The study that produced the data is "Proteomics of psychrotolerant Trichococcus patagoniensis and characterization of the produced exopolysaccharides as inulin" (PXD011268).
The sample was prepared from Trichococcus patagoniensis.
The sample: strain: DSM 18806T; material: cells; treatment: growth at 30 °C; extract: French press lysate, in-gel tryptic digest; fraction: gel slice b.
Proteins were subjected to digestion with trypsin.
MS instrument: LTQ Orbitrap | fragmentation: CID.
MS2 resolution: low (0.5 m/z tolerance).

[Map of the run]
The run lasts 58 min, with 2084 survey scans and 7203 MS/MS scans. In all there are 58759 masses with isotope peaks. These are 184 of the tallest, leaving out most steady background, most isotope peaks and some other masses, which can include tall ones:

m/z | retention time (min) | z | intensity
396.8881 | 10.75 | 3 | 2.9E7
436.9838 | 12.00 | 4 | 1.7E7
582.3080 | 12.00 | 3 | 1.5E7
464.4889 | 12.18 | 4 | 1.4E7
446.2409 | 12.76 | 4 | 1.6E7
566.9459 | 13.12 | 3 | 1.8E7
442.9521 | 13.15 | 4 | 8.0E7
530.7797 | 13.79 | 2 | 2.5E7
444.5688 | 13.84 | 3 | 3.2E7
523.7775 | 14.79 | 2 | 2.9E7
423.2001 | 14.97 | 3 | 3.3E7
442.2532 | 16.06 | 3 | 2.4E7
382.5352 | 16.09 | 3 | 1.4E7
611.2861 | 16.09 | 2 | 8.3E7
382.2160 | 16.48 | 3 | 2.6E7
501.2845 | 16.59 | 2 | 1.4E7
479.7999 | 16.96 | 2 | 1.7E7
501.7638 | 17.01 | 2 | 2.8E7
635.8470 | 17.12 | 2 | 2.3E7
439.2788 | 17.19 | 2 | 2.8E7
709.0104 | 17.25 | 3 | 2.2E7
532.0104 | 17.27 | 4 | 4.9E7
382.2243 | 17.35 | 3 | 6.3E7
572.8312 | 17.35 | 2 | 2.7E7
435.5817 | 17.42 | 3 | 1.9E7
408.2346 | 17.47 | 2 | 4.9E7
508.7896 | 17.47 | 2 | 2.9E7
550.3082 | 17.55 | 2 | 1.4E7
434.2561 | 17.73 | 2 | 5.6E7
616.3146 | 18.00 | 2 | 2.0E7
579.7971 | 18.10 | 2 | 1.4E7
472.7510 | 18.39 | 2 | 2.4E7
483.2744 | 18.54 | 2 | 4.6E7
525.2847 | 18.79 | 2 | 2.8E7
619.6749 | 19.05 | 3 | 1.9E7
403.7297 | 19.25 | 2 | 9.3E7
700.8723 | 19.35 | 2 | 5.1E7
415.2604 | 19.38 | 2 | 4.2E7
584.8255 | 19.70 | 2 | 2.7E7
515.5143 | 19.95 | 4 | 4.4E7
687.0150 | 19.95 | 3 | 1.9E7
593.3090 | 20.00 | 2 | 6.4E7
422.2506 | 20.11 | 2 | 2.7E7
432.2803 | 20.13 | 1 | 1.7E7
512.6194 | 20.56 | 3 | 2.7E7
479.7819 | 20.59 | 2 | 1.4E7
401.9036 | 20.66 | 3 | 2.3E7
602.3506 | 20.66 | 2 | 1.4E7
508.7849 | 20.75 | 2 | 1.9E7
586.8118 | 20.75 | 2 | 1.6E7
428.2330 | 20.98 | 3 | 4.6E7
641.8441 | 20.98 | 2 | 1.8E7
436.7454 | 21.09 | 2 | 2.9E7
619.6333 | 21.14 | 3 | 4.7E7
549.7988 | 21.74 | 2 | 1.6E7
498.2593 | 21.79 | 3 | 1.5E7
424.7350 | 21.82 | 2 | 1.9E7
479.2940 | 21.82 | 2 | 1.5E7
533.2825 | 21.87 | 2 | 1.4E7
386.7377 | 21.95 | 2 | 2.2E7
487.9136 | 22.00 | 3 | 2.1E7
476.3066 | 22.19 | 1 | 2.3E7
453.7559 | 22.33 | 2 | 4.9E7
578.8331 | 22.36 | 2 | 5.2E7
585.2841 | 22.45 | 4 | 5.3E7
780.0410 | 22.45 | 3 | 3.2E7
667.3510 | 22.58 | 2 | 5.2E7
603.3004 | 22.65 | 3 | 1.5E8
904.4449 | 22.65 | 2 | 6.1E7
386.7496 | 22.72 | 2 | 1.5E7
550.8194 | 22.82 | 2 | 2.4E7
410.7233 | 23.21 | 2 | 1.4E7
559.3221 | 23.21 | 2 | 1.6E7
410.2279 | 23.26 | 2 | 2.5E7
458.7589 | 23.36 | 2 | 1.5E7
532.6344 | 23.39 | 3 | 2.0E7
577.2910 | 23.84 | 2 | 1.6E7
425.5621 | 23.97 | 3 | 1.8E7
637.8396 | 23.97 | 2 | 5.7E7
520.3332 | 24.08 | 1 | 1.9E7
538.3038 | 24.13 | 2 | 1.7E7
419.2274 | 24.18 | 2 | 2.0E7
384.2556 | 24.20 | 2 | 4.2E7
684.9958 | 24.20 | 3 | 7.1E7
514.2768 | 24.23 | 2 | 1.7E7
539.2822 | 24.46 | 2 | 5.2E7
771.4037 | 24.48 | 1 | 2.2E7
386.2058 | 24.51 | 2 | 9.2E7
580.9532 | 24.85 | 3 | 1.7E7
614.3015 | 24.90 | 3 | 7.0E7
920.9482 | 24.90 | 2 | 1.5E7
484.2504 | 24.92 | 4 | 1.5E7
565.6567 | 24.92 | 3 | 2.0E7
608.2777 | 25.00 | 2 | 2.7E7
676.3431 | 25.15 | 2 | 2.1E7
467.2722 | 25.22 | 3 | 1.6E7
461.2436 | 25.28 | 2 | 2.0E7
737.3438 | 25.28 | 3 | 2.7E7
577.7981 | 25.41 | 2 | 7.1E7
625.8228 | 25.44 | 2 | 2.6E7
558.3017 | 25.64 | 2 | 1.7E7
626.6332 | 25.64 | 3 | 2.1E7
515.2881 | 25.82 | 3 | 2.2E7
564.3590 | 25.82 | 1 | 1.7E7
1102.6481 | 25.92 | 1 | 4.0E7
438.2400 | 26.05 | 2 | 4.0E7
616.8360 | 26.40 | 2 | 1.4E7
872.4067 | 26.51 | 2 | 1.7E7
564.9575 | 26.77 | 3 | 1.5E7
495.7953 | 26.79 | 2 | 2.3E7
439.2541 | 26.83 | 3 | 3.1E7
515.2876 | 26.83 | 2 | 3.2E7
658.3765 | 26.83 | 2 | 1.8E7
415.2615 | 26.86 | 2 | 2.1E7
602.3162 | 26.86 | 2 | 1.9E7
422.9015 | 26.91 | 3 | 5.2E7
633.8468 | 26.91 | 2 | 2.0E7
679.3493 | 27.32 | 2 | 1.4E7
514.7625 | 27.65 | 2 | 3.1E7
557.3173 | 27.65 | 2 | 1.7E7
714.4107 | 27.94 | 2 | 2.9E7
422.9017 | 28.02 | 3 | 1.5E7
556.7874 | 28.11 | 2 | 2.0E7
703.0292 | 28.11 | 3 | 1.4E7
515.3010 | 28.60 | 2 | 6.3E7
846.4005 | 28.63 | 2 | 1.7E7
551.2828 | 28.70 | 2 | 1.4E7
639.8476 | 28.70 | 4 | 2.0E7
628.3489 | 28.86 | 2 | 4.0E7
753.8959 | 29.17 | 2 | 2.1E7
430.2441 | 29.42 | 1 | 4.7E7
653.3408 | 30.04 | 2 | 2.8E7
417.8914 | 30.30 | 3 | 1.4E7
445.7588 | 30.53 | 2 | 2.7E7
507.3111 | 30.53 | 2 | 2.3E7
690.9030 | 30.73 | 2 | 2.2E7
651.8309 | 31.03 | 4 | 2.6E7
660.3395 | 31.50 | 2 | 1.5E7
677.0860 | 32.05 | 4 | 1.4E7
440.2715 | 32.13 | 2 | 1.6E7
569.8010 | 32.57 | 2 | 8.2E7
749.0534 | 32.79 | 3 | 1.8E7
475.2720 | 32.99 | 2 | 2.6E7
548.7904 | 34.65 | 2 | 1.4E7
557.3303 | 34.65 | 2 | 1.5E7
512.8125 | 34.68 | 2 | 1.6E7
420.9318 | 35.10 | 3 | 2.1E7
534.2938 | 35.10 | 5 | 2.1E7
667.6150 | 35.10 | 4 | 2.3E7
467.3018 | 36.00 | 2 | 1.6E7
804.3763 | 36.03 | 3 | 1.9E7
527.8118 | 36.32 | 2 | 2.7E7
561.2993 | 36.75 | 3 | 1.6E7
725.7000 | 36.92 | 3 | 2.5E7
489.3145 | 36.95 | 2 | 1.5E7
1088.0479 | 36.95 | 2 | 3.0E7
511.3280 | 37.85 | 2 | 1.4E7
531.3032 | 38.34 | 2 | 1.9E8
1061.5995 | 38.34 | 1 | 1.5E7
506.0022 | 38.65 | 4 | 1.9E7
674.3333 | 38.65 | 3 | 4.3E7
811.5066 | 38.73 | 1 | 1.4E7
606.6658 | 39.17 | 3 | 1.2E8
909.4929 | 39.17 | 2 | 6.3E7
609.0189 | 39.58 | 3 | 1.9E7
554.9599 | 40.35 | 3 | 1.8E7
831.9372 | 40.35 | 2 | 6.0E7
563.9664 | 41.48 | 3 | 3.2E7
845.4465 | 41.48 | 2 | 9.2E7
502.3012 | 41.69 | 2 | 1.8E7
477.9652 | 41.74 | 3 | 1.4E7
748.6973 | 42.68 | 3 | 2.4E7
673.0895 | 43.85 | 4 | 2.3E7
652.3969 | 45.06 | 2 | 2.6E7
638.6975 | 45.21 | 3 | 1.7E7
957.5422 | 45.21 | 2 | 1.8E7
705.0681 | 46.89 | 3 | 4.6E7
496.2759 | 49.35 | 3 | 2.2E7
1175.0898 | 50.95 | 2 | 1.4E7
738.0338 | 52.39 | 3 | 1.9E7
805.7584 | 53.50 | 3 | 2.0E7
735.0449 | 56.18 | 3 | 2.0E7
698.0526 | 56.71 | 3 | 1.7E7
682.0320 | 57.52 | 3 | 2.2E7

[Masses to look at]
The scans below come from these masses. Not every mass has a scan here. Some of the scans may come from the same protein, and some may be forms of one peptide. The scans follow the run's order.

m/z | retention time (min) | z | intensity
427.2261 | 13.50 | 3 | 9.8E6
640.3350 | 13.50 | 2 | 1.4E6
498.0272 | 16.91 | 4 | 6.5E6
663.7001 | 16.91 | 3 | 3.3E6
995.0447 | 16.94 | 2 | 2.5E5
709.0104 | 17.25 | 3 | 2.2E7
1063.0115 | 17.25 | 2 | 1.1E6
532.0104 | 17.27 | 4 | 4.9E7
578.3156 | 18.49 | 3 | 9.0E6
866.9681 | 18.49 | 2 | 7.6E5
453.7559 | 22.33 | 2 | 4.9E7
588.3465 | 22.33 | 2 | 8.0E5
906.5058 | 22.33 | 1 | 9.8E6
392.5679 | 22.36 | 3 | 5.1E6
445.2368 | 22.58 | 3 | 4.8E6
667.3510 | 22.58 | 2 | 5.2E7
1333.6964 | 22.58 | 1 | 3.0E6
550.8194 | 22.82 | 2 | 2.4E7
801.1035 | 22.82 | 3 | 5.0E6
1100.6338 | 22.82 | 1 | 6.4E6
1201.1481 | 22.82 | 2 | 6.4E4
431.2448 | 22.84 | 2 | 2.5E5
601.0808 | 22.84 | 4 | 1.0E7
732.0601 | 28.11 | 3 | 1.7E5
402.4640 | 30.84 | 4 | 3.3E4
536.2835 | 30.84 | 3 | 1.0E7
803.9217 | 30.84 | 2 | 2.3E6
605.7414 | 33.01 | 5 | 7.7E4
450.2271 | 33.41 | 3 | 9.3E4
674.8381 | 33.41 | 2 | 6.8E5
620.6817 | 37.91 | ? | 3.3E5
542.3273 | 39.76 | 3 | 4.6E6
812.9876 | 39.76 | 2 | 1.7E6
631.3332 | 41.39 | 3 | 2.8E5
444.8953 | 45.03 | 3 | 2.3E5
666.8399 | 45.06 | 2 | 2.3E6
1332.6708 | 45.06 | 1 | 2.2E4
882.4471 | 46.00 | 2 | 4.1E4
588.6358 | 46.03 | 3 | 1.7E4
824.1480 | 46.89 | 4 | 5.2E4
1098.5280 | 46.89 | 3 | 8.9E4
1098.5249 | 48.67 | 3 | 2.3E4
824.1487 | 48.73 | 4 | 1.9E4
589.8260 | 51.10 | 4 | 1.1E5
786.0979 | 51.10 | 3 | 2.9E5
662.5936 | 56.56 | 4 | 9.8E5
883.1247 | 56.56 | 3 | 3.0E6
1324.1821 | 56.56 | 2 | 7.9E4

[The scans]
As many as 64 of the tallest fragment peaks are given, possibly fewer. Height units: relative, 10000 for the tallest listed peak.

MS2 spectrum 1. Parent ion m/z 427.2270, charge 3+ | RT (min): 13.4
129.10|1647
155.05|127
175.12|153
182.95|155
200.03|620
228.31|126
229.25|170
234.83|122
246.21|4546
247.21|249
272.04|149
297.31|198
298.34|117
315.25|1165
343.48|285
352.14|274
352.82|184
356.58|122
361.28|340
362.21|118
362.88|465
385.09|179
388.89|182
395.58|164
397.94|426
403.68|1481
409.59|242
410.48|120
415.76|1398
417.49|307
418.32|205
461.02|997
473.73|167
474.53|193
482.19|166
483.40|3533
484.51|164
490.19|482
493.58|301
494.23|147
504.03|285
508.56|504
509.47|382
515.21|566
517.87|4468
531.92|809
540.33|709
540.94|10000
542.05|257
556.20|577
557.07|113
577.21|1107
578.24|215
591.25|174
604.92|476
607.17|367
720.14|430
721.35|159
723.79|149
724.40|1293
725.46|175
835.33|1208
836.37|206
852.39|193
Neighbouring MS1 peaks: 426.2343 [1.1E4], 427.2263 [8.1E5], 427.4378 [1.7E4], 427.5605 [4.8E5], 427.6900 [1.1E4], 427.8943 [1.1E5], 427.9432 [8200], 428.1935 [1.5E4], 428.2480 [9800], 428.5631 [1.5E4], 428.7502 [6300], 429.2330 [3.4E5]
Leading candidate: AKDIKFSEDAR 0.99
Protein: Chaperonin GroEL (groEL, A0A2T5I8C0)
Peak labels: 200.03 b2, 246.21 y2, 315.25 b3, 352.14 b6 2+, 361.28 y3, 362.21 y3 isotope, 362.88 y6 2+, 403.68 y10 3+, 483.40 y8 2+, 490.19 y4, 517.87 b9 2+, 531.92 y9-H2O 2+, 540.94 y9 2+, 556.20 b5, 557.07 b5 isotope, 577.21 y5, 578.24 y5 isotope, 604.92 y10 2+, 724.40 y6, 725.46 y6 isotope, 835.33 y7-NH3, 836.37 y7-NH3 isotope

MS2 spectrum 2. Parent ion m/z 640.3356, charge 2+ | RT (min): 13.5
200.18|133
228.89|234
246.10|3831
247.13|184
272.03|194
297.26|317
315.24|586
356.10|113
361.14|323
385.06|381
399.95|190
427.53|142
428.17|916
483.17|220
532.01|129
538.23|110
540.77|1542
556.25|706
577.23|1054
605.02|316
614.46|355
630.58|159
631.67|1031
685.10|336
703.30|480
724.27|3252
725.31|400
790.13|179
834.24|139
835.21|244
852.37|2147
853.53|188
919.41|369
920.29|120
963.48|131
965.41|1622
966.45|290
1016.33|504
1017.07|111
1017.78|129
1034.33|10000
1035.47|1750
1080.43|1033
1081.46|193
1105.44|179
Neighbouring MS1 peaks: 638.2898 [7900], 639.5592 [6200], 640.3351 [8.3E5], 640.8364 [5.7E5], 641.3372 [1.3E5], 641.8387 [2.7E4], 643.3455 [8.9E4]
The same neutral mass as scan 1, at another charge and at about the same time. Recurring here: scan 1's b5, y2, y3, y5, y6, y8 2+, y9 2+ and y10 2+.
Leading candidate: AKDIKFSEDAR 0.99
Protein: Chaperonin GroEL (groEL, A0A2T5I8C0)
Peak labels: 246.10 y2, 297.26 b3-H2O, 315.24 b3, 361.14 y3, 428.17 b4, 483.17 y8 2+, 538.23 b5-H2O, 540.77 y9 2+, 556.25 b5, 577.23 y5, 605.02 y10 2+, 703.30 b6, 724.27 y6, 725.31 y6 isotope, 852.37 y7, 853.53 y7 isotope, 919.41 b8, 920.29 b8 isotope, 965.41 y8, 966.45 y8 isotope, 1016.33 b9-H2O, 1034.33 b9, 1035.47 b9 isotope, 1080.43 y9, 1081.46 y9 isotope, 1105.44 b10

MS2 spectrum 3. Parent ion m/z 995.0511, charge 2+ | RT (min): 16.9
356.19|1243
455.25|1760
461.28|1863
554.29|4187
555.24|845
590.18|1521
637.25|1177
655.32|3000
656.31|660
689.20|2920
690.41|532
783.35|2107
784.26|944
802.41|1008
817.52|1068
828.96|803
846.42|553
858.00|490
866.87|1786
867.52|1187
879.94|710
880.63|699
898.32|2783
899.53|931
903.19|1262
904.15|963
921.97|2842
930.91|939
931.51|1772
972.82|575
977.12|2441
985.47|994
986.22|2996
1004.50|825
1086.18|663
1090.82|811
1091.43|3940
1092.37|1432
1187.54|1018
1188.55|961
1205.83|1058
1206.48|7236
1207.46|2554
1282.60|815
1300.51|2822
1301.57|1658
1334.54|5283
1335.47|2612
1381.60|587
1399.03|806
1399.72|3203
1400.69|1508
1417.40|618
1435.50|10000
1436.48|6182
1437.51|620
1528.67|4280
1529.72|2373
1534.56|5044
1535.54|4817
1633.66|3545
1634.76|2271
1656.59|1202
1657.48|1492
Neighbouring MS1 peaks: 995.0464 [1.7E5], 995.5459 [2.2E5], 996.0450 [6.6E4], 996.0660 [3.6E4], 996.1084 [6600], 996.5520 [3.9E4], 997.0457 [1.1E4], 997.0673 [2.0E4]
Leading candidate: AGKVVVTKDSTTIVEGAGEK 0.99
Protein: Chaperonin GroEL (groEL, A0A2T5I8C0)
Peak labels: 356.19 b4, 455.25 b5, 461.28 y5, 554.29 b6, 555.24 b6 isotope, 590.18 y6, 637.25 b7-H2O, 655.32 b7, 656.31 b7 isotope, 689.20 y7, 783.35 b8, 802.41 y8, 817.52 y16 2+, 828.96 b17 2+, 858.00 y17-H2O 2+, 866.87 y17 2+, 898.32 b9, 903.19 y9, 921.97 b19 2+ or y18-H2O 2+, 930.91 y18 2+, 985.47 b10, 1004.50 y10, 1091.43 y11, 1092.37 y11 isotope, 1187.54 b12, 1188.55 b12 isotope, 1206.48 y12, 1207.46 y12 isotope, 1282.60 b13-H2O, 1300.51 b13, 1301.57 b13 isotope, 1334.54 y13, 1335.47 y13 isotope, 1381.60 b14-H2O, 1399.72 b14, 1400.69 b14 isotope, 1435.50 y14, 1436.48 y14 isotope, 1528.67 b15, 1529.72 b15 isotope, 1534.56 y15, 1535.54 y15 isotope, 1633.66 y16, 1634.76 y16 isotope

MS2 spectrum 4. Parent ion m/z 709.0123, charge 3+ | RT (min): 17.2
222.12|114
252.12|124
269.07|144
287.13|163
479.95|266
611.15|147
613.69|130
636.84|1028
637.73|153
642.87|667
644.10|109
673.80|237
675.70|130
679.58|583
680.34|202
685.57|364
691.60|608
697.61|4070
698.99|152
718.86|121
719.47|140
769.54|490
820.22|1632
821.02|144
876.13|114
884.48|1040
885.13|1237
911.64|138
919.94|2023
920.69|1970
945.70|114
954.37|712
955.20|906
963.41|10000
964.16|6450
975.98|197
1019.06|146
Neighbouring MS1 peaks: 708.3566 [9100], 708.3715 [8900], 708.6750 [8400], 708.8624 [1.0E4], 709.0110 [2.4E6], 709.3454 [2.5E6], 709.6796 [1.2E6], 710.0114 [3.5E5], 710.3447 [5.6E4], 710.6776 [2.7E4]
Leading candidate: AQSAETTSEFDREKLQER 0.99
Protein: Chaperonin GroEL (groEL, A0A2T5I8C0)
Peak labels: 636.84 y16-H2O 3+, 642.87 y16 3+, 685.57 y17 3+, 769.54 y12 2+, 820.22 y13 2+, 884.48 y14 2+, 919.94 y15 2+, 954.37 y16-H2O 2+, 963.41 y16 2+

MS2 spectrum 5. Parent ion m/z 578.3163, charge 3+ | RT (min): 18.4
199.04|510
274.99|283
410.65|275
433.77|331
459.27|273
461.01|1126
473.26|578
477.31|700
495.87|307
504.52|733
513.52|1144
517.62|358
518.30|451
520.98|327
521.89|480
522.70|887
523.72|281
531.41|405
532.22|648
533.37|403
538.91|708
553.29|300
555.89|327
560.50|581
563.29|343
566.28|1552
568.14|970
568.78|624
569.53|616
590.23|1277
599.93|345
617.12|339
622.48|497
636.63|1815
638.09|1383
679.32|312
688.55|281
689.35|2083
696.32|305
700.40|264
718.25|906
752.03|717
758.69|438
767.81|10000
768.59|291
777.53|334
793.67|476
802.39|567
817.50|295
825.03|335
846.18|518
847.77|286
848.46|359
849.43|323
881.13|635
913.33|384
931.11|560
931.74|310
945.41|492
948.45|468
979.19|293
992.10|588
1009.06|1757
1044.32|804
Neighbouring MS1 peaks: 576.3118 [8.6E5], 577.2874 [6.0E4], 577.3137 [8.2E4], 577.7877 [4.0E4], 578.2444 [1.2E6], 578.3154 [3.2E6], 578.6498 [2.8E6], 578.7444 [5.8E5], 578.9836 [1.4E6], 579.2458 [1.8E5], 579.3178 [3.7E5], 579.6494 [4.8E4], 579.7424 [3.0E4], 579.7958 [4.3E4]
Against scan 3, the neutral mass is about 256.16 Da lighter. Recurring here: that scan's y5, y6, y7, y8 and y16 2+. Shifted by that mass: that scan's b5 to 199.04 (b2 here).
Leading candidate: VVVTKDSTTIVEGAGEK 0.99
Protein: Chaperonin GroEL (groEL, A0A2T5I8C0)
Peak labels: 199.04 b2, 461.01 y5, 522.70 b10 2+, 590.23 y6, 636.63 b12 2+, 689.35 y7, 718.25 y14 2+, 767.81 y15 2+, 802.39 y8, 817.50 y16 2+

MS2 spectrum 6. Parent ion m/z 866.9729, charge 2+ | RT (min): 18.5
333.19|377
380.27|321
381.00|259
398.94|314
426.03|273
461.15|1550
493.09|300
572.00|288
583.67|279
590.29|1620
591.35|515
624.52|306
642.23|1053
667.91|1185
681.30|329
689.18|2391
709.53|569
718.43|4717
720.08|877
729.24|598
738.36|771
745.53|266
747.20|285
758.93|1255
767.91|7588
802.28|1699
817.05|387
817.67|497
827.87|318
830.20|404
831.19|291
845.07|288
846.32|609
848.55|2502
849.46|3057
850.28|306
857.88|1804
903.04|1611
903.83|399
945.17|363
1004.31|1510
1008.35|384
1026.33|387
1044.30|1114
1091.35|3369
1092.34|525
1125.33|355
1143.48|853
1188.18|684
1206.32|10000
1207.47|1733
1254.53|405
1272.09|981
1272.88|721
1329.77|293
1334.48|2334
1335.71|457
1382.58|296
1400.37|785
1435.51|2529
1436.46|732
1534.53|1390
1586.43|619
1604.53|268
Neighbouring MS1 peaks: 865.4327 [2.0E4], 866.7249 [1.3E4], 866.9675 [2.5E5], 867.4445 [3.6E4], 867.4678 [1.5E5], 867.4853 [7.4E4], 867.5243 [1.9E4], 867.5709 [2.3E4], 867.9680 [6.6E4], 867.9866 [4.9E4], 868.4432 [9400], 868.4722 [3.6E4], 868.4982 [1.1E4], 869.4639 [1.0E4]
Same neutral mass as scan 5, in a different charge state and at about the same time. Recurring here: that scan's y5, y7, y8, y14 2+ and y15 2+.
Leading candidate: VVVTKDSTTIVEGAGEK 0.99
Protein: Chaperonin GroEL (groEL, A0A2T5I8C0)
Peak labels: 381.00 b4-H2O, 398.94 b4, 461.15 y5, 642.23 b6, 667.91 y13 2+, 689.18 y7, 718.43 y14 2+, 729.24 b7, 758.93 y15-H2O 2+, 767.91 y15 2+, 802.28 y8, 830.20 b8, 857.88 parent-H2O 2+, 1004.31 y10, 1026.33 b10-H2O, 1044.30 b10, 1091.35 y11, 1092.34 y11 isotope, 1143.48 b11, 1206.32 y12, 1207.47 y12 isotope, 1254.53 b12-H2O, 1334.48 y13, 1382.58 b14-H2O, 1435.51 y14, 1436.46 y14 isotope, 1534.53 y15

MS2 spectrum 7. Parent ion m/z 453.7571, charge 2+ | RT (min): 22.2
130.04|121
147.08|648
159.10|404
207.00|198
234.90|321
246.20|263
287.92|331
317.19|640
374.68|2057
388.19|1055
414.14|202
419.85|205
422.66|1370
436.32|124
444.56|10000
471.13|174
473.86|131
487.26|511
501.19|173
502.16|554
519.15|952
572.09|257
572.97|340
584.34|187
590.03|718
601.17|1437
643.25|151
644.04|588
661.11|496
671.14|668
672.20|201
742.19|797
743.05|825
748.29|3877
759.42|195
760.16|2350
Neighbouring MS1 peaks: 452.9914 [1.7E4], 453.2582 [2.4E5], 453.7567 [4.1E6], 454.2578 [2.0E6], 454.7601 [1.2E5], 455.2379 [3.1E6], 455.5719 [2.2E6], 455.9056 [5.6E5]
Leading candidate: GTFNVAAVK 0.99
Protein: Chaperonin GroEL (groEL, A0A2T5I8C0)
Peak labels: 147.08 y1, 159.10 b2, 246.20 y2, 287.92 b3-H2O, 317.19 y3, 374.68 y7 2+, 388.19 y4, 444.56 parent-H2O 2+, 487.26 y5, 501.19 b5-H2O, 502.16 b5-NH3, 519.15 b5, 572.09 b6-H2O, 590.03 b6, 601.17 y6, 643.25 b7-H2O, 661.11 b7, 742.19 b8-H2O, 748.29 y7, 760.16 b8

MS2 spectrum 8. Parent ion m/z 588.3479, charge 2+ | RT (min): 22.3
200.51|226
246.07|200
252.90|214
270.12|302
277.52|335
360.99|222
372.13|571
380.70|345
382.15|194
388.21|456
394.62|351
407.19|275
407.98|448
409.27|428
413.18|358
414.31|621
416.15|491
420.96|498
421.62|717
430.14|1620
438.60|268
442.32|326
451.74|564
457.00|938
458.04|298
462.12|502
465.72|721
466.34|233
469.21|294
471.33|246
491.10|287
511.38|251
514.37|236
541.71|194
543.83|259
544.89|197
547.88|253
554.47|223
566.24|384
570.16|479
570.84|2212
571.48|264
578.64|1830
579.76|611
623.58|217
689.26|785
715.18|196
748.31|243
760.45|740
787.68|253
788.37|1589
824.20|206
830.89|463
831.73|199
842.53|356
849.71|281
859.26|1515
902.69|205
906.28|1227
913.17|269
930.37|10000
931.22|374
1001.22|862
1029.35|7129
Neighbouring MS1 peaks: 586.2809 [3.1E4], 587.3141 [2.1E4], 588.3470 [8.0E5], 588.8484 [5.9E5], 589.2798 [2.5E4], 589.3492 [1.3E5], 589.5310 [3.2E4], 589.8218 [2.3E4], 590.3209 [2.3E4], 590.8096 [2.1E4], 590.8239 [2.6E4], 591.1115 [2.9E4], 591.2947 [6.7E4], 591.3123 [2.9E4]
Relative to scan 7, this peptide measures about 269.18 Da heavier. Recurring here: that scan's y2, y4 and y7. Shifted by that mass: scan 7's b5 to 788.37 (b7 here), b6 to 859.26 (b8 here), b7 to 930.37 (b9 here), b8 to 1029.35 (b10 here).
Leading candidate: LRGTFNVAAVK 0.99
Protein: Chaperonin GroEL (groEL, A0A2T5I8C0)
Peak labels: 246.07 y2, 252.90 b2-NH3, 270.12 b2, 388.21 y4, 430.14 b8 2+, 689.26 b6, 748.31 y7, 788.37 b7, 859.26 b8, 906.28 y9, 930.37 b9, 931.22 b9 isotope, 1029.35 b10

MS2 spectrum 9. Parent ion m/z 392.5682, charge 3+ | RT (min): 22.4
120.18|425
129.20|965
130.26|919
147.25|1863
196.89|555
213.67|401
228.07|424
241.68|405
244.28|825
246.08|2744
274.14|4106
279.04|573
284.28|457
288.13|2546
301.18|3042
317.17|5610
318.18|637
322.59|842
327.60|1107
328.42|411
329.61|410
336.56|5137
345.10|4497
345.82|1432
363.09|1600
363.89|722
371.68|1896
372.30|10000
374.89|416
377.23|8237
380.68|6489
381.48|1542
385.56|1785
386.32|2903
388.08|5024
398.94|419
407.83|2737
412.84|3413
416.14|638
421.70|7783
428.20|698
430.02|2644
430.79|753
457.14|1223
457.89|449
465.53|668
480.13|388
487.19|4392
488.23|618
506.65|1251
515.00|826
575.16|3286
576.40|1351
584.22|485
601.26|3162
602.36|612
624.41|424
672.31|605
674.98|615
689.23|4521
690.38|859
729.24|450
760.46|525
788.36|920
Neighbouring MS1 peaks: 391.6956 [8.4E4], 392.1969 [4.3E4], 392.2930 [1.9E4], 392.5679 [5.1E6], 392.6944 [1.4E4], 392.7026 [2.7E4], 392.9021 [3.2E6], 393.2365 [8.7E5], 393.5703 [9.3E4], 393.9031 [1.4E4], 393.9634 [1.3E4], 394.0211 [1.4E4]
The same neutral mass as scan 8, in a different charge state and at about the same time. The peaks in common include that scan's b6, b7, b8 2+, y2 and y4.
Leading candidate: LRGTFNVAAVK 0.99
Protein: Chaperonin GroEL (groEL, A0A2T5I8C0)
Peak labels: 228.07 y2-H2O, 244.28 y5 2+, 246.08 y2, 288.13 b5 2+, 301.18 y6 2+, 317.17 y3, 345.10 b6 2+, 388.08 y4, 416.14 y8-H2O 2+, 428.20 b4, 430.02 b8 2+, 457.14 b9-NH3 2+ or b9-H2O 2+, 487.19 y5, 488.23 y5 isotope, 506.65 b10-NH3 2+ or b10-H2O 2+, 515.00 b10 2+, 575.16 b5, 584.22 y6-NH3, 601.26 y6, 602.36 y6 isotope, 689.23 b6, 690.38 b6 isotope, 788.36 b7

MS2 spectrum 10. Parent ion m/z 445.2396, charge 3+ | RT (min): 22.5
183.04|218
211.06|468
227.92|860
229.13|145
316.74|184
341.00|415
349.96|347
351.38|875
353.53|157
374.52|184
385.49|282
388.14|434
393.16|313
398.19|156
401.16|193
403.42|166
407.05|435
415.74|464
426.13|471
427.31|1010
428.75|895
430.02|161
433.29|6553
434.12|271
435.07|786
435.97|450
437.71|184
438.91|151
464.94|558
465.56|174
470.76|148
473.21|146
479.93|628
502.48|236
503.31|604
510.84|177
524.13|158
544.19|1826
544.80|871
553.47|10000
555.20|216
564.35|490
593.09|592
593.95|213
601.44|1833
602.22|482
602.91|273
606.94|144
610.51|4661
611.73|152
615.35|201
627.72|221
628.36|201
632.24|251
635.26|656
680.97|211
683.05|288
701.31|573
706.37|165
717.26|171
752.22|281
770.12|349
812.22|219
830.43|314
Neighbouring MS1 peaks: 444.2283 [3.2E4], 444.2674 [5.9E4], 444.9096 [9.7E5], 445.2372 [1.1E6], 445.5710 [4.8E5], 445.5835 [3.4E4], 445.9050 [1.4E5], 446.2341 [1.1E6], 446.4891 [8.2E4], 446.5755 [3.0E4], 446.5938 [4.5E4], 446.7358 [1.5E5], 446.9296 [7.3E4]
Leading candidate: ESIAQVAAVSSGSK 0.99
Protein: Chaperonin GroEL (groEL, A0A2T5I8C0)
Peak labels: 564.35 y6, 602.91 y13 2+, 628.36 b6, 635.26 y7

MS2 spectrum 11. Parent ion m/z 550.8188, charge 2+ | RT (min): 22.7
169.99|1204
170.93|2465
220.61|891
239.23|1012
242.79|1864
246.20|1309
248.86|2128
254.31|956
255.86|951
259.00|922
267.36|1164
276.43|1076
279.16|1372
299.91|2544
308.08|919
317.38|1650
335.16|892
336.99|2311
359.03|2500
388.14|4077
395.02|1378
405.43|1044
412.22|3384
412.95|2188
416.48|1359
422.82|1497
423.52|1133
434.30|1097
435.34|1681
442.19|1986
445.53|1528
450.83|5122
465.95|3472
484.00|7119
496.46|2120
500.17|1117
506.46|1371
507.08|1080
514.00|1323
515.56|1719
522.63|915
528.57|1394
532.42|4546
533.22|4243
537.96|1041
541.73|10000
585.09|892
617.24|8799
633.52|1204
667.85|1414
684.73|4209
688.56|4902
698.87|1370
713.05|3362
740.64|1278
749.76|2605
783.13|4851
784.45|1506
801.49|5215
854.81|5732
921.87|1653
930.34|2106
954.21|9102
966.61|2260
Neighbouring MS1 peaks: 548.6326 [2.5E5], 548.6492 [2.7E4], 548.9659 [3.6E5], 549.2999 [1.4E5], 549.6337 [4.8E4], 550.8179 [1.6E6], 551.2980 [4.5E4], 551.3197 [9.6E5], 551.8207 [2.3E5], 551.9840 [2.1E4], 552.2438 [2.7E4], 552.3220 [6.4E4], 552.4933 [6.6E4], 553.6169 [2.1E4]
Leading candidate: GIELATQAAVK 0.99
Protein: Chaperonin GroEL (groEL, A0A2T5I8C0)
Peak labels: 170.93 b2, 299.91 b3, 388.14 y4, 395.02 b4-H2O, 412.95 b4, 465.95 y9 2+ or b5-H2O, 484.00 b5, 541.73 parent-H2O 2+, 585.09 b6, 617.24 y6, 713.05 b7, 801.49 y8, 930.34 y9, 954.21 b10

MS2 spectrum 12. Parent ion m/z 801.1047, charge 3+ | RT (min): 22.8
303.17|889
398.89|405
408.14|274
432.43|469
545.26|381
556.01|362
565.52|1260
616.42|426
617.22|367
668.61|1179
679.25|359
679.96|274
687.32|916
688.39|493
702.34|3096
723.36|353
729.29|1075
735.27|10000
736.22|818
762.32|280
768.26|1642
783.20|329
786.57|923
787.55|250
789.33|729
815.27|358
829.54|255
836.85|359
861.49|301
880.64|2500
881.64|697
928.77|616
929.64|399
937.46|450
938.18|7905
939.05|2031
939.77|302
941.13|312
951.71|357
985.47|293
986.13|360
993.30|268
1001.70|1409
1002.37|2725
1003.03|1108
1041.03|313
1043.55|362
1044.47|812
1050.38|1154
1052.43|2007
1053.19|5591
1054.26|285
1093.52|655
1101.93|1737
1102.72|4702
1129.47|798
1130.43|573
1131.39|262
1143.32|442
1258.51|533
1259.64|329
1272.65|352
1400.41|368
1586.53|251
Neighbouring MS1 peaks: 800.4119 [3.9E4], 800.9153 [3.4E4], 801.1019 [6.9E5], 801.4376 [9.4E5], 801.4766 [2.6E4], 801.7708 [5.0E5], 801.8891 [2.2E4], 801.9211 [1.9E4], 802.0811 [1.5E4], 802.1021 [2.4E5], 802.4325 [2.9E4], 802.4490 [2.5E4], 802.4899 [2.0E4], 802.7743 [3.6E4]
Compared with scan 6, the neutral mass is about 668.36 Da heavier. Recurring here: that scan's b10. Shifted by that mass, divided by the ion's charge: that scan's y5 to 1129.47 (y11 here), y13 2+ to 1002.37 (y19 2+ here), y14 2+ to 1052.43 (y20 2+ here), y15 2+ to 1101.93 (y21 2+ here).
Leading candidate: VVVTKDSTTIVEGAGEKAAIEQR 0.99
Protein: Chaperonin GroEL (groEL, A0A2T5I8C0)
Peak labels: 303.17 y2, 408.14 y7 2+, 545.26 y4, 565.52 y11 2+, 668.61 y19 3+, 679.25 y13 2+, 687.32 y6, 688.39 y6 isotope, 702.34 y20 3+, 729.29 b7 or b15 2+, 735.27 y21 3+, 768.26 y22 3+, 786.57 y15 2+, 815.27 y7, 836.85 y16 2+, 880.64 y17 2+, 938.18 y18 2+, 985.47 b20 2+, 1002.37 y19 2+, 1041.03 b21-H2O 2+, 1043.55 y20-H2O 2+, 1044.47 b10, 1050.38 b21 2+, 1052.43 y20 2+, 1101.93 y21 2+, 1129.47 y11, 1130.43 y11 isotope, 1258.51 y12, 1259.64 y12 isotope, 1272.65 b12

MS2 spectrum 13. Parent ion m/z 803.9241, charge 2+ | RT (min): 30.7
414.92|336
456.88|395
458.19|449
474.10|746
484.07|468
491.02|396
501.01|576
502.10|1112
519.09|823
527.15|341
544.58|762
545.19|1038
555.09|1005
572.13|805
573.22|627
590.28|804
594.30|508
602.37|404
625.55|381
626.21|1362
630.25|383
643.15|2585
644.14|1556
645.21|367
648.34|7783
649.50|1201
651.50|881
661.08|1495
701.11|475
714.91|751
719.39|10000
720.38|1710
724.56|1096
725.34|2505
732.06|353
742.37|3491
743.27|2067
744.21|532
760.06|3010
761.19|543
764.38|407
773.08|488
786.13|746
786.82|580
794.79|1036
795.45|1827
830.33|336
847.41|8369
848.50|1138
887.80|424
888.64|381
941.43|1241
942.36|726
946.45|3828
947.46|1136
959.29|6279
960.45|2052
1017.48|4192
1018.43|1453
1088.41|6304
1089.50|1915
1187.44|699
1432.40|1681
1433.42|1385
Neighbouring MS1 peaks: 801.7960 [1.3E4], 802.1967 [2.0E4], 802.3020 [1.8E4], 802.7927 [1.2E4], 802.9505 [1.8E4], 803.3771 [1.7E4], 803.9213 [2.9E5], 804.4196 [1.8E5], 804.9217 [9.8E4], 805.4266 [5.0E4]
Against scan 7, this peptide measures about 700.33 Da heavier. Shared peaks include that scan's b5, b6, b7 and b8. Moved by the same mass: scan 7's y1 to 847.41 (y8 here), y2 to 946.45 (y9 here), y3 to 1017.48 (y10 here), y4 to 1088.41 (y11 here), y5 to 1187.44 (y12 here).
Leading candidate: GTFNVAAVKAPGFGDR 0.99
Protein: Chaperonin GroEL (groEL, A0A2T5I8C0)
Peak labels: 491.02 a5, 501.01 b5-H2O, 502.10 b5-NH3, 519.09 b5, 545.19 y11 2+, 572.13 b6-H2O, 590.28 b6, 594.30 y12 2+, 630.25 y6-H2O, 643.15 b7-H2O, 648.34 y6, 649.50 y6 isotope, 651.50 y13 2+, 661.08 b7, 701.11 y7-H2O, 719.39 y7, 720.38 y7 isotope, 742.37 b8-H2O, 760.06 b8, 761.19 b8 isotope, 794.79 parent-H2O 2+, 830.33 y8-NH3, 847.41 y8, 848.50 y8 isotope, 941.43 b10-H2O, 946.45 y9, 947.46 y9 isotope, 959.29 b10, 960.45 b10 isotope, 1017.48 y10, 1018.43 y10 isotope, 1088.41 y11, 1089.50 y11 isotope, 1187.44 y12, 1432.40 b15, 1433.42 b15 isotope

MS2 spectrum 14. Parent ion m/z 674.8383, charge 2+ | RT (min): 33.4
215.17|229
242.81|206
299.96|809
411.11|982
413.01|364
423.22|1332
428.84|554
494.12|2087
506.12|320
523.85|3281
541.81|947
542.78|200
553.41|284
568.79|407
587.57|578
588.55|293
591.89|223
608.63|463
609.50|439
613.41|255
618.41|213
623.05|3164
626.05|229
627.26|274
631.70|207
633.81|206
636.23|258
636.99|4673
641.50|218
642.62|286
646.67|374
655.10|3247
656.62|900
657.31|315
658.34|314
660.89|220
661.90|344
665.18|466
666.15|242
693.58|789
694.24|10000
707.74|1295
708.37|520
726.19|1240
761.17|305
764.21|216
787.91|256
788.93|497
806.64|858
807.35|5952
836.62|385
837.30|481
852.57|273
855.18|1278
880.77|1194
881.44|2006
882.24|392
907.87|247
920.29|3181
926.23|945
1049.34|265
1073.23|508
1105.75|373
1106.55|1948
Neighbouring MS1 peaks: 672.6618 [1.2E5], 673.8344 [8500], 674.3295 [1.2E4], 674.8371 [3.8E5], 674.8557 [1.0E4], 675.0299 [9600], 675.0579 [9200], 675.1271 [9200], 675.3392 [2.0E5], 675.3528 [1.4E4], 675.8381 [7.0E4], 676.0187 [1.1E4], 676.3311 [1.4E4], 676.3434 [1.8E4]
Leading candidate: EIGELIAEAM(ox)EK 0.99
Protein: Chaperonin GroEL (groEL, A0A2T5I8C0)
Peak labels: 242.81 b2, 299.96 b3, 411.11 b4-H2O, 423.22 y3, 494.12 y4, 541.81 b5, 542.78 b5 isotope, 623.05 y5, 655.10 b6, 694.24 y6, 726.19 b7, 807.35 y7, 837.30 b8-H2O, 855.18 b8, 920.29 y8, 926.23 b9, 1049.34 y9, 1073.23 b10, 1106.55 y10

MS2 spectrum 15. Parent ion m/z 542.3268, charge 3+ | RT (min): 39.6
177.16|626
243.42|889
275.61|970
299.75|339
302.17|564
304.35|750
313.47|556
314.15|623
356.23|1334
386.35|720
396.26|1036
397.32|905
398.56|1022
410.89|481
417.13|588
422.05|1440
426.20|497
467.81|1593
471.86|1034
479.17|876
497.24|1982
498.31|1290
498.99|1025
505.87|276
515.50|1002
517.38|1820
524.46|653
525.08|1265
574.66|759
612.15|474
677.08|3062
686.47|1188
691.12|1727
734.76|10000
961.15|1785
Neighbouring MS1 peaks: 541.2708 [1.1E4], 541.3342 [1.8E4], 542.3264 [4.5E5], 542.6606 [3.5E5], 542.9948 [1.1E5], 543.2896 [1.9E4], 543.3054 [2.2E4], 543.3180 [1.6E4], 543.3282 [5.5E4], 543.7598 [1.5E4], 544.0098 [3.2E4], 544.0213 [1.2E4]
Leading candidate: GVDILANTVKVTLGPK 0.90
Protein: Chaperonin GroEL (groEL, A0A2T5I8C0)
Peak labels: 396.26 y4-H2O, 471.86 y9 2+, 497.24 y5-H2O or b10-H2O 2+, 515.50 y5, 677.08 y13 2+, 734.76 y14 2+

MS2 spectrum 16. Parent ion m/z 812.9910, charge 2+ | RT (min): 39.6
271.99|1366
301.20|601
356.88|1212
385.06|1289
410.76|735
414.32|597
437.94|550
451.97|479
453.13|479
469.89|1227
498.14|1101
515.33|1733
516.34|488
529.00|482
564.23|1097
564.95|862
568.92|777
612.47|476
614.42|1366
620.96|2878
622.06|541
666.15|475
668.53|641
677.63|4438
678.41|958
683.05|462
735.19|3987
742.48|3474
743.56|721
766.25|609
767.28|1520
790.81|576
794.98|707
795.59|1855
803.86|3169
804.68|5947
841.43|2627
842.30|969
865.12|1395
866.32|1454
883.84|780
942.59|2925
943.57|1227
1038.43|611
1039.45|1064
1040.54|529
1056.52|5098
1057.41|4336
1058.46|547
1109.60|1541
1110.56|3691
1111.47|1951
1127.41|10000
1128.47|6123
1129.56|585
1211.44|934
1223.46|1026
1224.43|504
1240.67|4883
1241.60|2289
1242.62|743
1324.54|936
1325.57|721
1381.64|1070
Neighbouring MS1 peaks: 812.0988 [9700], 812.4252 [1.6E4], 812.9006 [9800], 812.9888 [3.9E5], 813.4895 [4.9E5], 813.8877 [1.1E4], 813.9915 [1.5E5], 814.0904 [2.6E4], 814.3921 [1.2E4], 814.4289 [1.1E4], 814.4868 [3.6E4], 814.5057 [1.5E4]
Leading candidate: GVDILANTVKVTLGPK 0.99
Protein: Chaperonin GroEL (groEL, A0A2T5I8C0)
Peak labels: 271.99 b3, 301.20 y3, 385.06 b4, 414.32 y4, 498.14 b5, 515.33 y5, 516.34 y5 isotope, 529.00 y10 2+, 564.23 y11 2+, 614.42 y6, 620.96 y12 2+, 666.15 b7-NH3, 668.53 y13-H2O 2+, 677.63 y13 2+, 735.19 y14 2+, 742.48 y7, 743.56 y7 isotope, 766.25 b8-H2O, 767.28 b8-NH3, 803.86 parent-H2O 2+, 841.43 y8, 842.30 y8 isotope, 866.32 b9-NH3, 942.59 y9, 943.57 y9 isotope, 1038.43 y10-H2O, 1039.45 y10-NH3, 1040.54 y10-NH3 isotope, 1056.52 y10, 1057.41 y10 isotope, 1109.60 y11-H2O, 1110.56 b11, 1111.47 b11 isotope, 1127.41 y11, 1128.47 y11 isotope, 1211.44 b12, 1240.67 y12, 1241.60 y12 isotope, 1324.54 b13, 1325.57 b13 isotope, 1381.64 b14

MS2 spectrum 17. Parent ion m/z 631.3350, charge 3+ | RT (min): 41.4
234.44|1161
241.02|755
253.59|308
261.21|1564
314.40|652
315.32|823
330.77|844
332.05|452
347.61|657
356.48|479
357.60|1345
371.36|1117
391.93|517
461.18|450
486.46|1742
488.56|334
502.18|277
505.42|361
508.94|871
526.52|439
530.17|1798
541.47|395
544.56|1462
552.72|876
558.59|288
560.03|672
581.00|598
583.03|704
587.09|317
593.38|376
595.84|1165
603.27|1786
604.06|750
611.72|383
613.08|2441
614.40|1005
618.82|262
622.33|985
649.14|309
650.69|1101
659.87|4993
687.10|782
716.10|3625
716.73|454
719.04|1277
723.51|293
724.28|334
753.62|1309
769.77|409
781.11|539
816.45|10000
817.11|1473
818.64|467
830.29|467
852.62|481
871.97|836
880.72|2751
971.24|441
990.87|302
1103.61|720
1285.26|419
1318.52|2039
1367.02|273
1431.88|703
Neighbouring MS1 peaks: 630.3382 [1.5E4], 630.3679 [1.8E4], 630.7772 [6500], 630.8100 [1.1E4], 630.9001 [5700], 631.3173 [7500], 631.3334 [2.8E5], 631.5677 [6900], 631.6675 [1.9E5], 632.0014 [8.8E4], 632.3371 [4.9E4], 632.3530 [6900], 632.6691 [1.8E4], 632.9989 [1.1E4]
Leading candidate: MEAELEAPYILITDRK 0.90
Protein: Chaperonin GroEL (groEL, A0A2T5I8C0)
Peak labels: 261.21 b2, 332.05 b3, 461.18 b4, 508.94 b9-H2O 2+, 560.03 y9 2+, 595.84 y10 2+, 614.40 y5-H2O, 659.87 y11 2+, 716.10 y12 2+, 781.11 y13 2+, 816.45 y14 2+, 871.97 y15-H2O 2+, 1318.52 y11, 1431.88 y12

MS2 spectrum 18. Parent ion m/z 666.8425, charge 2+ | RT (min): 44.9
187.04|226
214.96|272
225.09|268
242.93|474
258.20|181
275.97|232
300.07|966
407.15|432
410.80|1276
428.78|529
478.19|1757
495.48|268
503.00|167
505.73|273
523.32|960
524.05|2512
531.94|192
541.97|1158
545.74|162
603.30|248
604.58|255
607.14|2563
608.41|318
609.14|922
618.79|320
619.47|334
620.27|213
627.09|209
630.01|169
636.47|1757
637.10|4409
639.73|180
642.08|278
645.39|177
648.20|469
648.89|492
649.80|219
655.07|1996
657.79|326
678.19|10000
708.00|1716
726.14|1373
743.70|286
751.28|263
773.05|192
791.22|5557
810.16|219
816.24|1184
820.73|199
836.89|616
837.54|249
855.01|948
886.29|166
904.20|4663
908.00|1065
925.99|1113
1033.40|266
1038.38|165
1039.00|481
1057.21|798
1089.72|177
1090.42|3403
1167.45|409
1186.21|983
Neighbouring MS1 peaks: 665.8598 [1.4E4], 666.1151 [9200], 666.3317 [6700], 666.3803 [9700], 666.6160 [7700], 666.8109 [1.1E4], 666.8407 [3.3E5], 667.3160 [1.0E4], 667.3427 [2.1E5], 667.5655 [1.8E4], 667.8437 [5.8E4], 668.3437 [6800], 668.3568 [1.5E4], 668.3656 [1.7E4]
Against scan 14, this peptide measures about 15.99 Da lighter. Recurring here: scan 14's b2, b3, b5, b6, b7, b8 and b9. Moved by the same mass: that scan's b10 to 1057.21, y3 to 407.15, y4 to 478.19, y5 to 607.14, y6 to 678.19.
Leading candidate: EIGELIAEAMEK 0.99
Protein: Chaperonin GroEL (groEL, A0A2T5I8C0)
Peak labels: 214.96 a2, 242.93 b2, 275.97 y2, 300.07 b3, 407.15 y3, 410.80 b4-H2O, 428.78 b4, 478.19 y4, 524.05 b5-H2O, 541.97 b5, 607.14 y5, 627.09 a6, 637.10 b6-H2O, 655.07 b6, 657.79 parent-H2O 2+, 678.19 y6, 708.00 b7-H2O, 726.14 b7, 791.22 y7, 855.01 b8, 904.20 y8, 925.99 b9, 1033.40 y9, 1057.21 b10, 1090.42 y10, 1186.21 b11

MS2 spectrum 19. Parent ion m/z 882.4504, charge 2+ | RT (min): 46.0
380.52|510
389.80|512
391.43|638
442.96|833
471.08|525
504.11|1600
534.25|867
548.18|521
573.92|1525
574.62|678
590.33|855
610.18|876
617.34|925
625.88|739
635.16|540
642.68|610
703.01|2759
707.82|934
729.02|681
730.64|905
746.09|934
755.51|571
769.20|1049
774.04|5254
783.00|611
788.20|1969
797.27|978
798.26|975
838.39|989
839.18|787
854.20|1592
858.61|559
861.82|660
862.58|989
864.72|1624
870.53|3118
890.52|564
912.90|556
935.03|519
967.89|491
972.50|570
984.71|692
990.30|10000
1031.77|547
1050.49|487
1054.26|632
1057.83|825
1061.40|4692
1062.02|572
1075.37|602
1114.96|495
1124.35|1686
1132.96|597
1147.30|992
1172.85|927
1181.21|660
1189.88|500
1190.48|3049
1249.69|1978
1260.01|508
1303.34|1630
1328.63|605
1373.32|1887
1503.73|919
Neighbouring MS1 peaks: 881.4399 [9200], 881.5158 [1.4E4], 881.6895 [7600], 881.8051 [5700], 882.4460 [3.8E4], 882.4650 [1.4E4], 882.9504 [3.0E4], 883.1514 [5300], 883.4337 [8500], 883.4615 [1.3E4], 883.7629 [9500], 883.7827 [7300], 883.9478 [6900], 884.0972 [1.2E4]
Leading candidate: MEAELEAPYILITDR 0.99
Protein: Chaperonin GroEL (groEL, A0A2T5I8C0)
Peak labels: 442.96 b4-H2O, 504.11 y4, 573.92 b5, 617.34 y5, 703.01 b6, 707.82 y12-H2O 2+, 746.09 a7, 774.04 b7, 972.50 y8-H2O, 990.30 y8, 1061.40 y9, 1147.30 b10, 1190.48 y10, 1303.34 y11, 1373.32 b12, 1503.73 y13

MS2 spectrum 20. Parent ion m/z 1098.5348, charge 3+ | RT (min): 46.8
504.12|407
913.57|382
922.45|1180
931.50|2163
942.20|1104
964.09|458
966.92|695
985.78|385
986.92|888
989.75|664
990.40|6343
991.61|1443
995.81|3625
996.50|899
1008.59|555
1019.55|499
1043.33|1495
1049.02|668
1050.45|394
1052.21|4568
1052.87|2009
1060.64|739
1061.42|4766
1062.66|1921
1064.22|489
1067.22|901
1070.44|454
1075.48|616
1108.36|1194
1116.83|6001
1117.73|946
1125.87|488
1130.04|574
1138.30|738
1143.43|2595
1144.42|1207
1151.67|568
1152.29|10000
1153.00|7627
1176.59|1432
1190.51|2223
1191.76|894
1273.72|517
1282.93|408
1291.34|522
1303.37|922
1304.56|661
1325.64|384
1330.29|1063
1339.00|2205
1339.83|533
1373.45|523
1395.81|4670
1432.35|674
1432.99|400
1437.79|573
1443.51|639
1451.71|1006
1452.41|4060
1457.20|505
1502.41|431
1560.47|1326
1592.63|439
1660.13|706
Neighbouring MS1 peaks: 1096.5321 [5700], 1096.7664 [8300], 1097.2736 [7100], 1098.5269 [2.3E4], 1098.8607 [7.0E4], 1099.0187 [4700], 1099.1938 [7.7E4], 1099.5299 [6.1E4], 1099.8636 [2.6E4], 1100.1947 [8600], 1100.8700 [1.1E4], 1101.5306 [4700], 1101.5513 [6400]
Compared with scan 19, this peptide measures about 1529.70 Da heavier. Recurring here: that scan's y4, y8, y9 and y10.
Leading candidate: GYLSQYMVTNNDKM(ox)EAELEAPYILITDR 0.95
Protein: Chaperonin GroEL (groEL, A0A2T5I8C0)
Peak labels: 504.12 y4, 922.45 b16-H2O 2+, 931.50 b16 2+, 942.20 b8, 986.92 b17-H2O 2+, 990.40 y8, 995.81 b17 2+, 1043.33 b9, 1052.21 b18 2+, 1061.42 y9, 1108.36 b19-NH3 2+ or b19-H2O 2+, 1116.83 b19 2+, 1125.87 y19 2+, 1143.43 b20-H2O 2+, 1152.29 b20 2+, 1176.59 y20 2+, 1190.51 y10, 1330.29 b23-H2O 2+ or b23-NH3 2+, 1339.00 b23 2+, 1395.81 b24 2+, 1452.41 b25 2+, 1560.47 b27 2+

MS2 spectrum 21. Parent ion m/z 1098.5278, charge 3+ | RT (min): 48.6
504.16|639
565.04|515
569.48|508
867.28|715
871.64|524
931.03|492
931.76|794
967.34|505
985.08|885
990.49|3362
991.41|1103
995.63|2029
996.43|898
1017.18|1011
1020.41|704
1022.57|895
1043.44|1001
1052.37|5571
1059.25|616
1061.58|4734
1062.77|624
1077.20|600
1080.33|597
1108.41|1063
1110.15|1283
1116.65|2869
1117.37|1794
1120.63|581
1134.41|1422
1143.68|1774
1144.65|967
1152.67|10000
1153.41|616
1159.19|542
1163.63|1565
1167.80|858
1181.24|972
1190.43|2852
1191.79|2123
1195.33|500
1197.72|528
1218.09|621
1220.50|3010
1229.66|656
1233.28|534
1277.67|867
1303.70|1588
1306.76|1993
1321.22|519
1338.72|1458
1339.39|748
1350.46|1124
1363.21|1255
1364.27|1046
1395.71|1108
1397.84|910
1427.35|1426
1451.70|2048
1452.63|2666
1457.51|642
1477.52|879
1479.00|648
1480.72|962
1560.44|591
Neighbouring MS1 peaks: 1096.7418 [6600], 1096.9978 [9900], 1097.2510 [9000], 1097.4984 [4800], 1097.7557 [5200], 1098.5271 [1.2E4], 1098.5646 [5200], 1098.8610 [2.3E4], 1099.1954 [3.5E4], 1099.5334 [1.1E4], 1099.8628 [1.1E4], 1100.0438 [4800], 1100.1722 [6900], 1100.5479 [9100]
The same precursor as scan 20, but 2 min later. A modification may sit on another residue here, which would move the fragments between the two sites. The peaks in common include scan 20's b23 2+, b24 2+, b25 2+, b27 2+, y4, y8, y9 and y10.
Leading candidate: GYLSQYM(ox)VTNNDKMEAELEAPYILITDR 0.85; else GYLSQYMVTNNDKM(ox)EAELEAPYILITDR 0.05
The fragments leave the site open.
Protein: Chaperonin GroEL (groEL, A0A2T5I8C0)
Peak labels (top candidate): 504.16 y4, 990.49 y8, 991.41 y8 isotope, 1043.44 b18-H2O 2+ or y9-H2O, 1052.37 b18 2+, 1059.25 b9, 1061.58 y9, 1062.77 y9 isotope, 1117.37 b19 2+, 1143.68 b20-H2O 2+, 1152.67 b20 2+, 1190.43 y10, 1218.09 y21 2+, 1303.70 y11, 1339.39 b23 2+, 1395.71 b24 2+, 1452.63 b25 2+, 1480.72 y25 2+, 1560.44 b27 2+

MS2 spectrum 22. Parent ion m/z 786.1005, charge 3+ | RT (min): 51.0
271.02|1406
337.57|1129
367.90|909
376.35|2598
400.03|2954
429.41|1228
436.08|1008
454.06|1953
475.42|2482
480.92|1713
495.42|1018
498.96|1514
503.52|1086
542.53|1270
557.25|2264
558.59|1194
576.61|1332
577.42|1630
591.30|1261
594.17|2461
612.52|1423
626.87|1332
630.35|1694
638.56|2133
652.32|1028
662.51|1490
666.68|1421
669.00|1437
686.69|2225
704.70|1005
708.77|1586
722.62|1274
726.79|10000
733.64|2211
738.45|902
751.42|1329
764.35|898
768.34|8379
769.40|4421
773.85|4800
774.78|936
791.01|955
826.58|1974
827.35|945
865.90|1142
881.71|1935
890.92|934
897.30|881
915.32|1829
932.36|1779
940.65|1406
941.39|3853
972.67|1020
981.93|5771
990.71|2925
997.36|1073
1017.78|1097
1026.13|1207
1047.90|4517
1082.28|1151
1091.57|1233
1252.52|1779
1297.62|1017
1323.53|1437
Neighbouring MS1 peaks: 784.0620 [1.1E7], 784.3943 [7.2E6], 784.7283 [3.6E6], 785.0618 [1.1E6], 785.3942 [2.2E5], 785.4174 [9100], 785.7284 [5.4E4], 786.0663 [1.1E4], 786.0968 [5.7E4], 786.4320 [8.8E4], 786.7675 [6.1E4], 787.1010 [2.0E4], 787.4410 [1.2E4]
Leading candidate: GIELATQAAVKGLAEISQTVNSR 0.99
Protein: Chaperonin GroEL (groEL, A0A2T5I8C0)
Peak labels: 376.35 y3, 475.42 y4, 576.61 y5, 626.87 b13 2+, 662.51 b14 2+, 726.79 b15 2+, 751.42 y14 2+, 941.39 b19 2+, 972.67 y19 2+, 1047.90 b21 2+, 1091.57 b22 2+

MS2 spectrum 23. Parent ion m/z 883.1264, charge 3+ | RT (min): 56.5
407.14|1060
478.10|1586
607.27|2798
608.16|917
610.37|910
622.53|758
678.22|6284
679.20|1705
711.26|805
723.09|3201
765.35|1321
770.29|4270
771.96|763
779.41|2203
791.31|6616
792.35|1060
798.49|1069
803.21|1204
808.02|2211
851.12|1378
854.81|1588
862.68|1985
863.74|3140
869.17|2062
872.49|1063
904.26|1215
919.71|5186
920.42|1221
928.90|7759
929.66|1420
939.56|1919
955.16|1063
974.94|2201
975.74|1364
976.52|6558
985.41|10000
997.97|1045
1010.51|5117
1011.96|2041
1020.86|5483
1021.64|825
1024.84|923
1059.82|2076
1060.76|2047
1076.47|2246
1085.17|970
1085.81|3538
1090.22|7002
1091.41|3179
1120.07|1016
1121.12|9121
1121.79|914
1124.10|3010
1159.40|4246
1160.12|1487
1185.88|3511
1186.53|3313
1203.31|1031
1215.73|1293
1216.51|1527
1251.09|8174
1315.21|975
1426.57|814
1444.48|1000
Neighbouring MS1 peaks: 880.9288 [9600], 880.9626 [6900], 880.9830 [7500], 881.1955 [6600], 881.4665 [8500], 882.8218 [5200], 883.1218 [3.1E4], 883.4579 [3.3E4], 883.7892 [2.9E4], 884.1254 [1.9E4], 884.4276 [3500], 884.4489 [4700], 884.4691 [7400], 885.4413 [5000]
Compared with scan 18, the neutral mass is about 1314.69 Da heavier. Shared peaks include scan 18's y3, y4, y5, y6, y7 and y8.
Leading candidate: ESIAQVAAVSSGSKEIGELIAEAMEK 0.99
Protein: Chaperonin GroEL (groEL, A0A2T5I8C0)
Peak labels: 407.14 y3, 478.10 y4, 607.27 y5, 608.16 y5 isotope, 678.22 y6, 679.20 y6 isotope, 723.09 b15 2+, 765.35 y14-H2O 2+, 770.29 b8, 779.41 b16 2+, 791.31 y7, 792.35 y7 isotope, 803.21 y15 2+, 808.02 b17 2+, 872.49 b18 2+, 904.26 y8, 920.42 b19-NH3 2+ or b19-H2O 2+, 928.90 b19 2+, 939.56 y18 2+, 974.94 y19 2+, 976.52 b20-H2O 2+, 985.41 b20 2+, 1010.51 y20 2+, 1011.96 b21-H2O 2+, 1020.86 b21 2+, 1076.47 b22-H2O 2+, 1085.81 b22 2+, 1121.12 b23 2+, 1124.10 y22 2+, 1159.40 y23 2+, 1186.53 b24 2+, 1216.51 y24 2+, 1251.09 b25 2+

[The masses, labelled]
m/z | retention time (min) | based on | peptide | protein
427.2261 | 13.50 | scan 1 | AKDIKFSEDAR | groEL
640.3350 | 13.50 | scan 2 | AKDIKFSEDAR | groEL
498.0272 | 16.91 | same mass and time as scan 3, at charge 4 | AGKVVVTKDSTTIVEGAGEK | groEL
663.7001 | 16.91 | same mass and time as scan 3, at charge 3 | AGKVVVTKDSTTIVEGAGEK | groEL
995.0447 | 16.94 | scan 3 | AGKVVVTKDSTTIVEGAGEK | groEL
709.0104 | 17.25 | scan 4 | AQSAETTSEFDREKLQER | groEL
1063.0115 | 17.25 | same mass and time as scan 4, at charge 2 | AQSAETTSEFDREKLQER | groEL
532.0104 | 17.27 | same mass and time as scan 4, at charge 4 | AQSAETTSEFDREKLQER | groEL
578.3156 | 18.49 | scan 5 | VVVTKDSTTIVEGAGEK | groEL
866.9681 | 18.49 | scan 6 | VVVTKDSTTIVEGAGEK | groEL
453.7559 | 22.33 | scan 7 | GTFNVAAVK | groEL
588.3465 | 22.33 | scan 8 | LRGTFNVAAVK | groEL
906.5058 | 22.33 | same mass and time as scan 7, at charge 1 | GTFNVAAVK | groEL
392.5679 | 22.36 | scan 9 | LRGTFNVAAVK | groEL
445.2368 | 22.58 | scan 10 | ESIAQVAAVSSGSK | groEL
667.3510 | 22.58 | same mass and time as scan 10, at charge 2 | ESIAQVAAVSSGSK | groEL
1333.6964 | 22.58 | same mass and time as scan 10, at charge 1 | ESIAQVAAVSSGSK | groEL
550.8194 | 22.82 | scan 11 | GIELATQAAVK | groEL
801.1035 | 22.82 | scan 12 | VVVTKDSTTIVEGAGEKAAIEQR | groEL
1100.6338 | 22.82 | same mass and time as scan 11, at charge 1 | GIELATQAAVK | groEL
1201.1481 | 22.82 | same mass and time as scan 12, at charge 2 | VVVTKDSTTIVEGAGEKAAIEQR | groEL
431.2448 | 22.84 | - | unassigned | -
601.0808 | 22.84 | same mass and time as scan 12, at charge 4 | VVVTKDSTTIVEGAGEKAAIEQR | groEL
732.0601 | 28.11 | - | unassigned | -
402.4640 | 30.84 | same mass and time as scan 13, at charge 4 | GTFNVAAVKAPGFGDR | groEL
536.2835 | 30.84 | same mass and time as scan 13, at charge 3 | GTFNVAAVKAPGFGDR | groEL
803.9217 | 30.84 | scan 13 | GTFNVAAVKAPGFGDR | groEL
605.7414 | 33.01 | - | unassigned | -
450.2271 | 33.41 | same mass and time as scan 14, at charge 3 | EIGELIAEAM(ox)EK | groEL
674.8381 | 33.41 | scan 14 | EIGELIAEAM(ox)EK | groEL
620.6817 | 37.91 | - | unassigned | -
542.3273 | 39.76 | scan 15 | GVDILANTVKVTLGPK | groEL
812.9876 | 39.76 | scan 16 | GVDILANTVKVTLGPK | groEL
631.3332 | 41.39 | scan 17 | MEAELEAPYILITDRK | groEL
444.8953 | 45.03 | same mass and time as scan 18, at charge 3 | EIGELIAEAMEK | groEL
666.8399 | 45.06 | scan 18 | EIGELIAEAMEK | groEL
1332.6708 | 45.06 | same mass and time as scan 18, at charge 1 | EIGELIAEAMEK | groEL
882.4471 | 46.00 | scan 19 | MEAELEAPYILITDR | groEL
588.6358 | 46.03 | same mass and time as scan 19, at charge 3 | MEAELEAPYILITDR | groEL
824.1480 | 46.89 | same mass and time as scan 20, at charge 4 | GYLSQYMVTNNDKM(ox)EAELEAPYILITDR | groEL
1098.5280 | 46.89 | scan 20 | GYLSQYMVTNNDKM(ox)EAELEAPYILITDR | groEL
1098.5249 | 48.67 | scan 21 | GYLSQYM(ox)VTNNDKMEAELEAPYILITDR (site uncertain) | groEL
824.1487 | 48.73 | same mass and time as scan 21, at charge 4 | GYLSQYM(ox)VTNNDKMEAELEAPYILITDR (site uncertain) | groEL
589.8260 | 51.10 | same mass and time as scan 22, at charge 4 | GIELATQAAVKGLAEISQTVNSR | groEL
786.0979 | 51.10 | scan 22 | GIELATQAAVKGLAEISQTVNSR | groEL
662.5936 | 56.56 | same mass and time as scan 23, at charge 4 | ESIAQVAAVSSGSKEIGELIAEAMEK | groEL
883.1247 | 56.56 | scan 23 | ESIAQVAAVSSGSKEIGELIAEAMEK | groEL
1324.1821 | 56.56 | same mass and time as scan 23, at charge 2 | ESIAQVAAVSSGSKEIGELIAEAMEK | groEL

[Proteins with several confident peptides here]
- Scans 1, 2, 3, 4, 5, 6, 7, 8, 9, 10, 11, 12, 13, 14, 15, 16, 17, 18, 19, 20, 21, 22 and 23: 17 peptides of Chaperonin GroEL (groEL, A0A2T5I8C0). These scans cover residues 2-12, 18-33, 118-166, 196-224, 265-282, 318-343 and 349-366 of its 537 residues.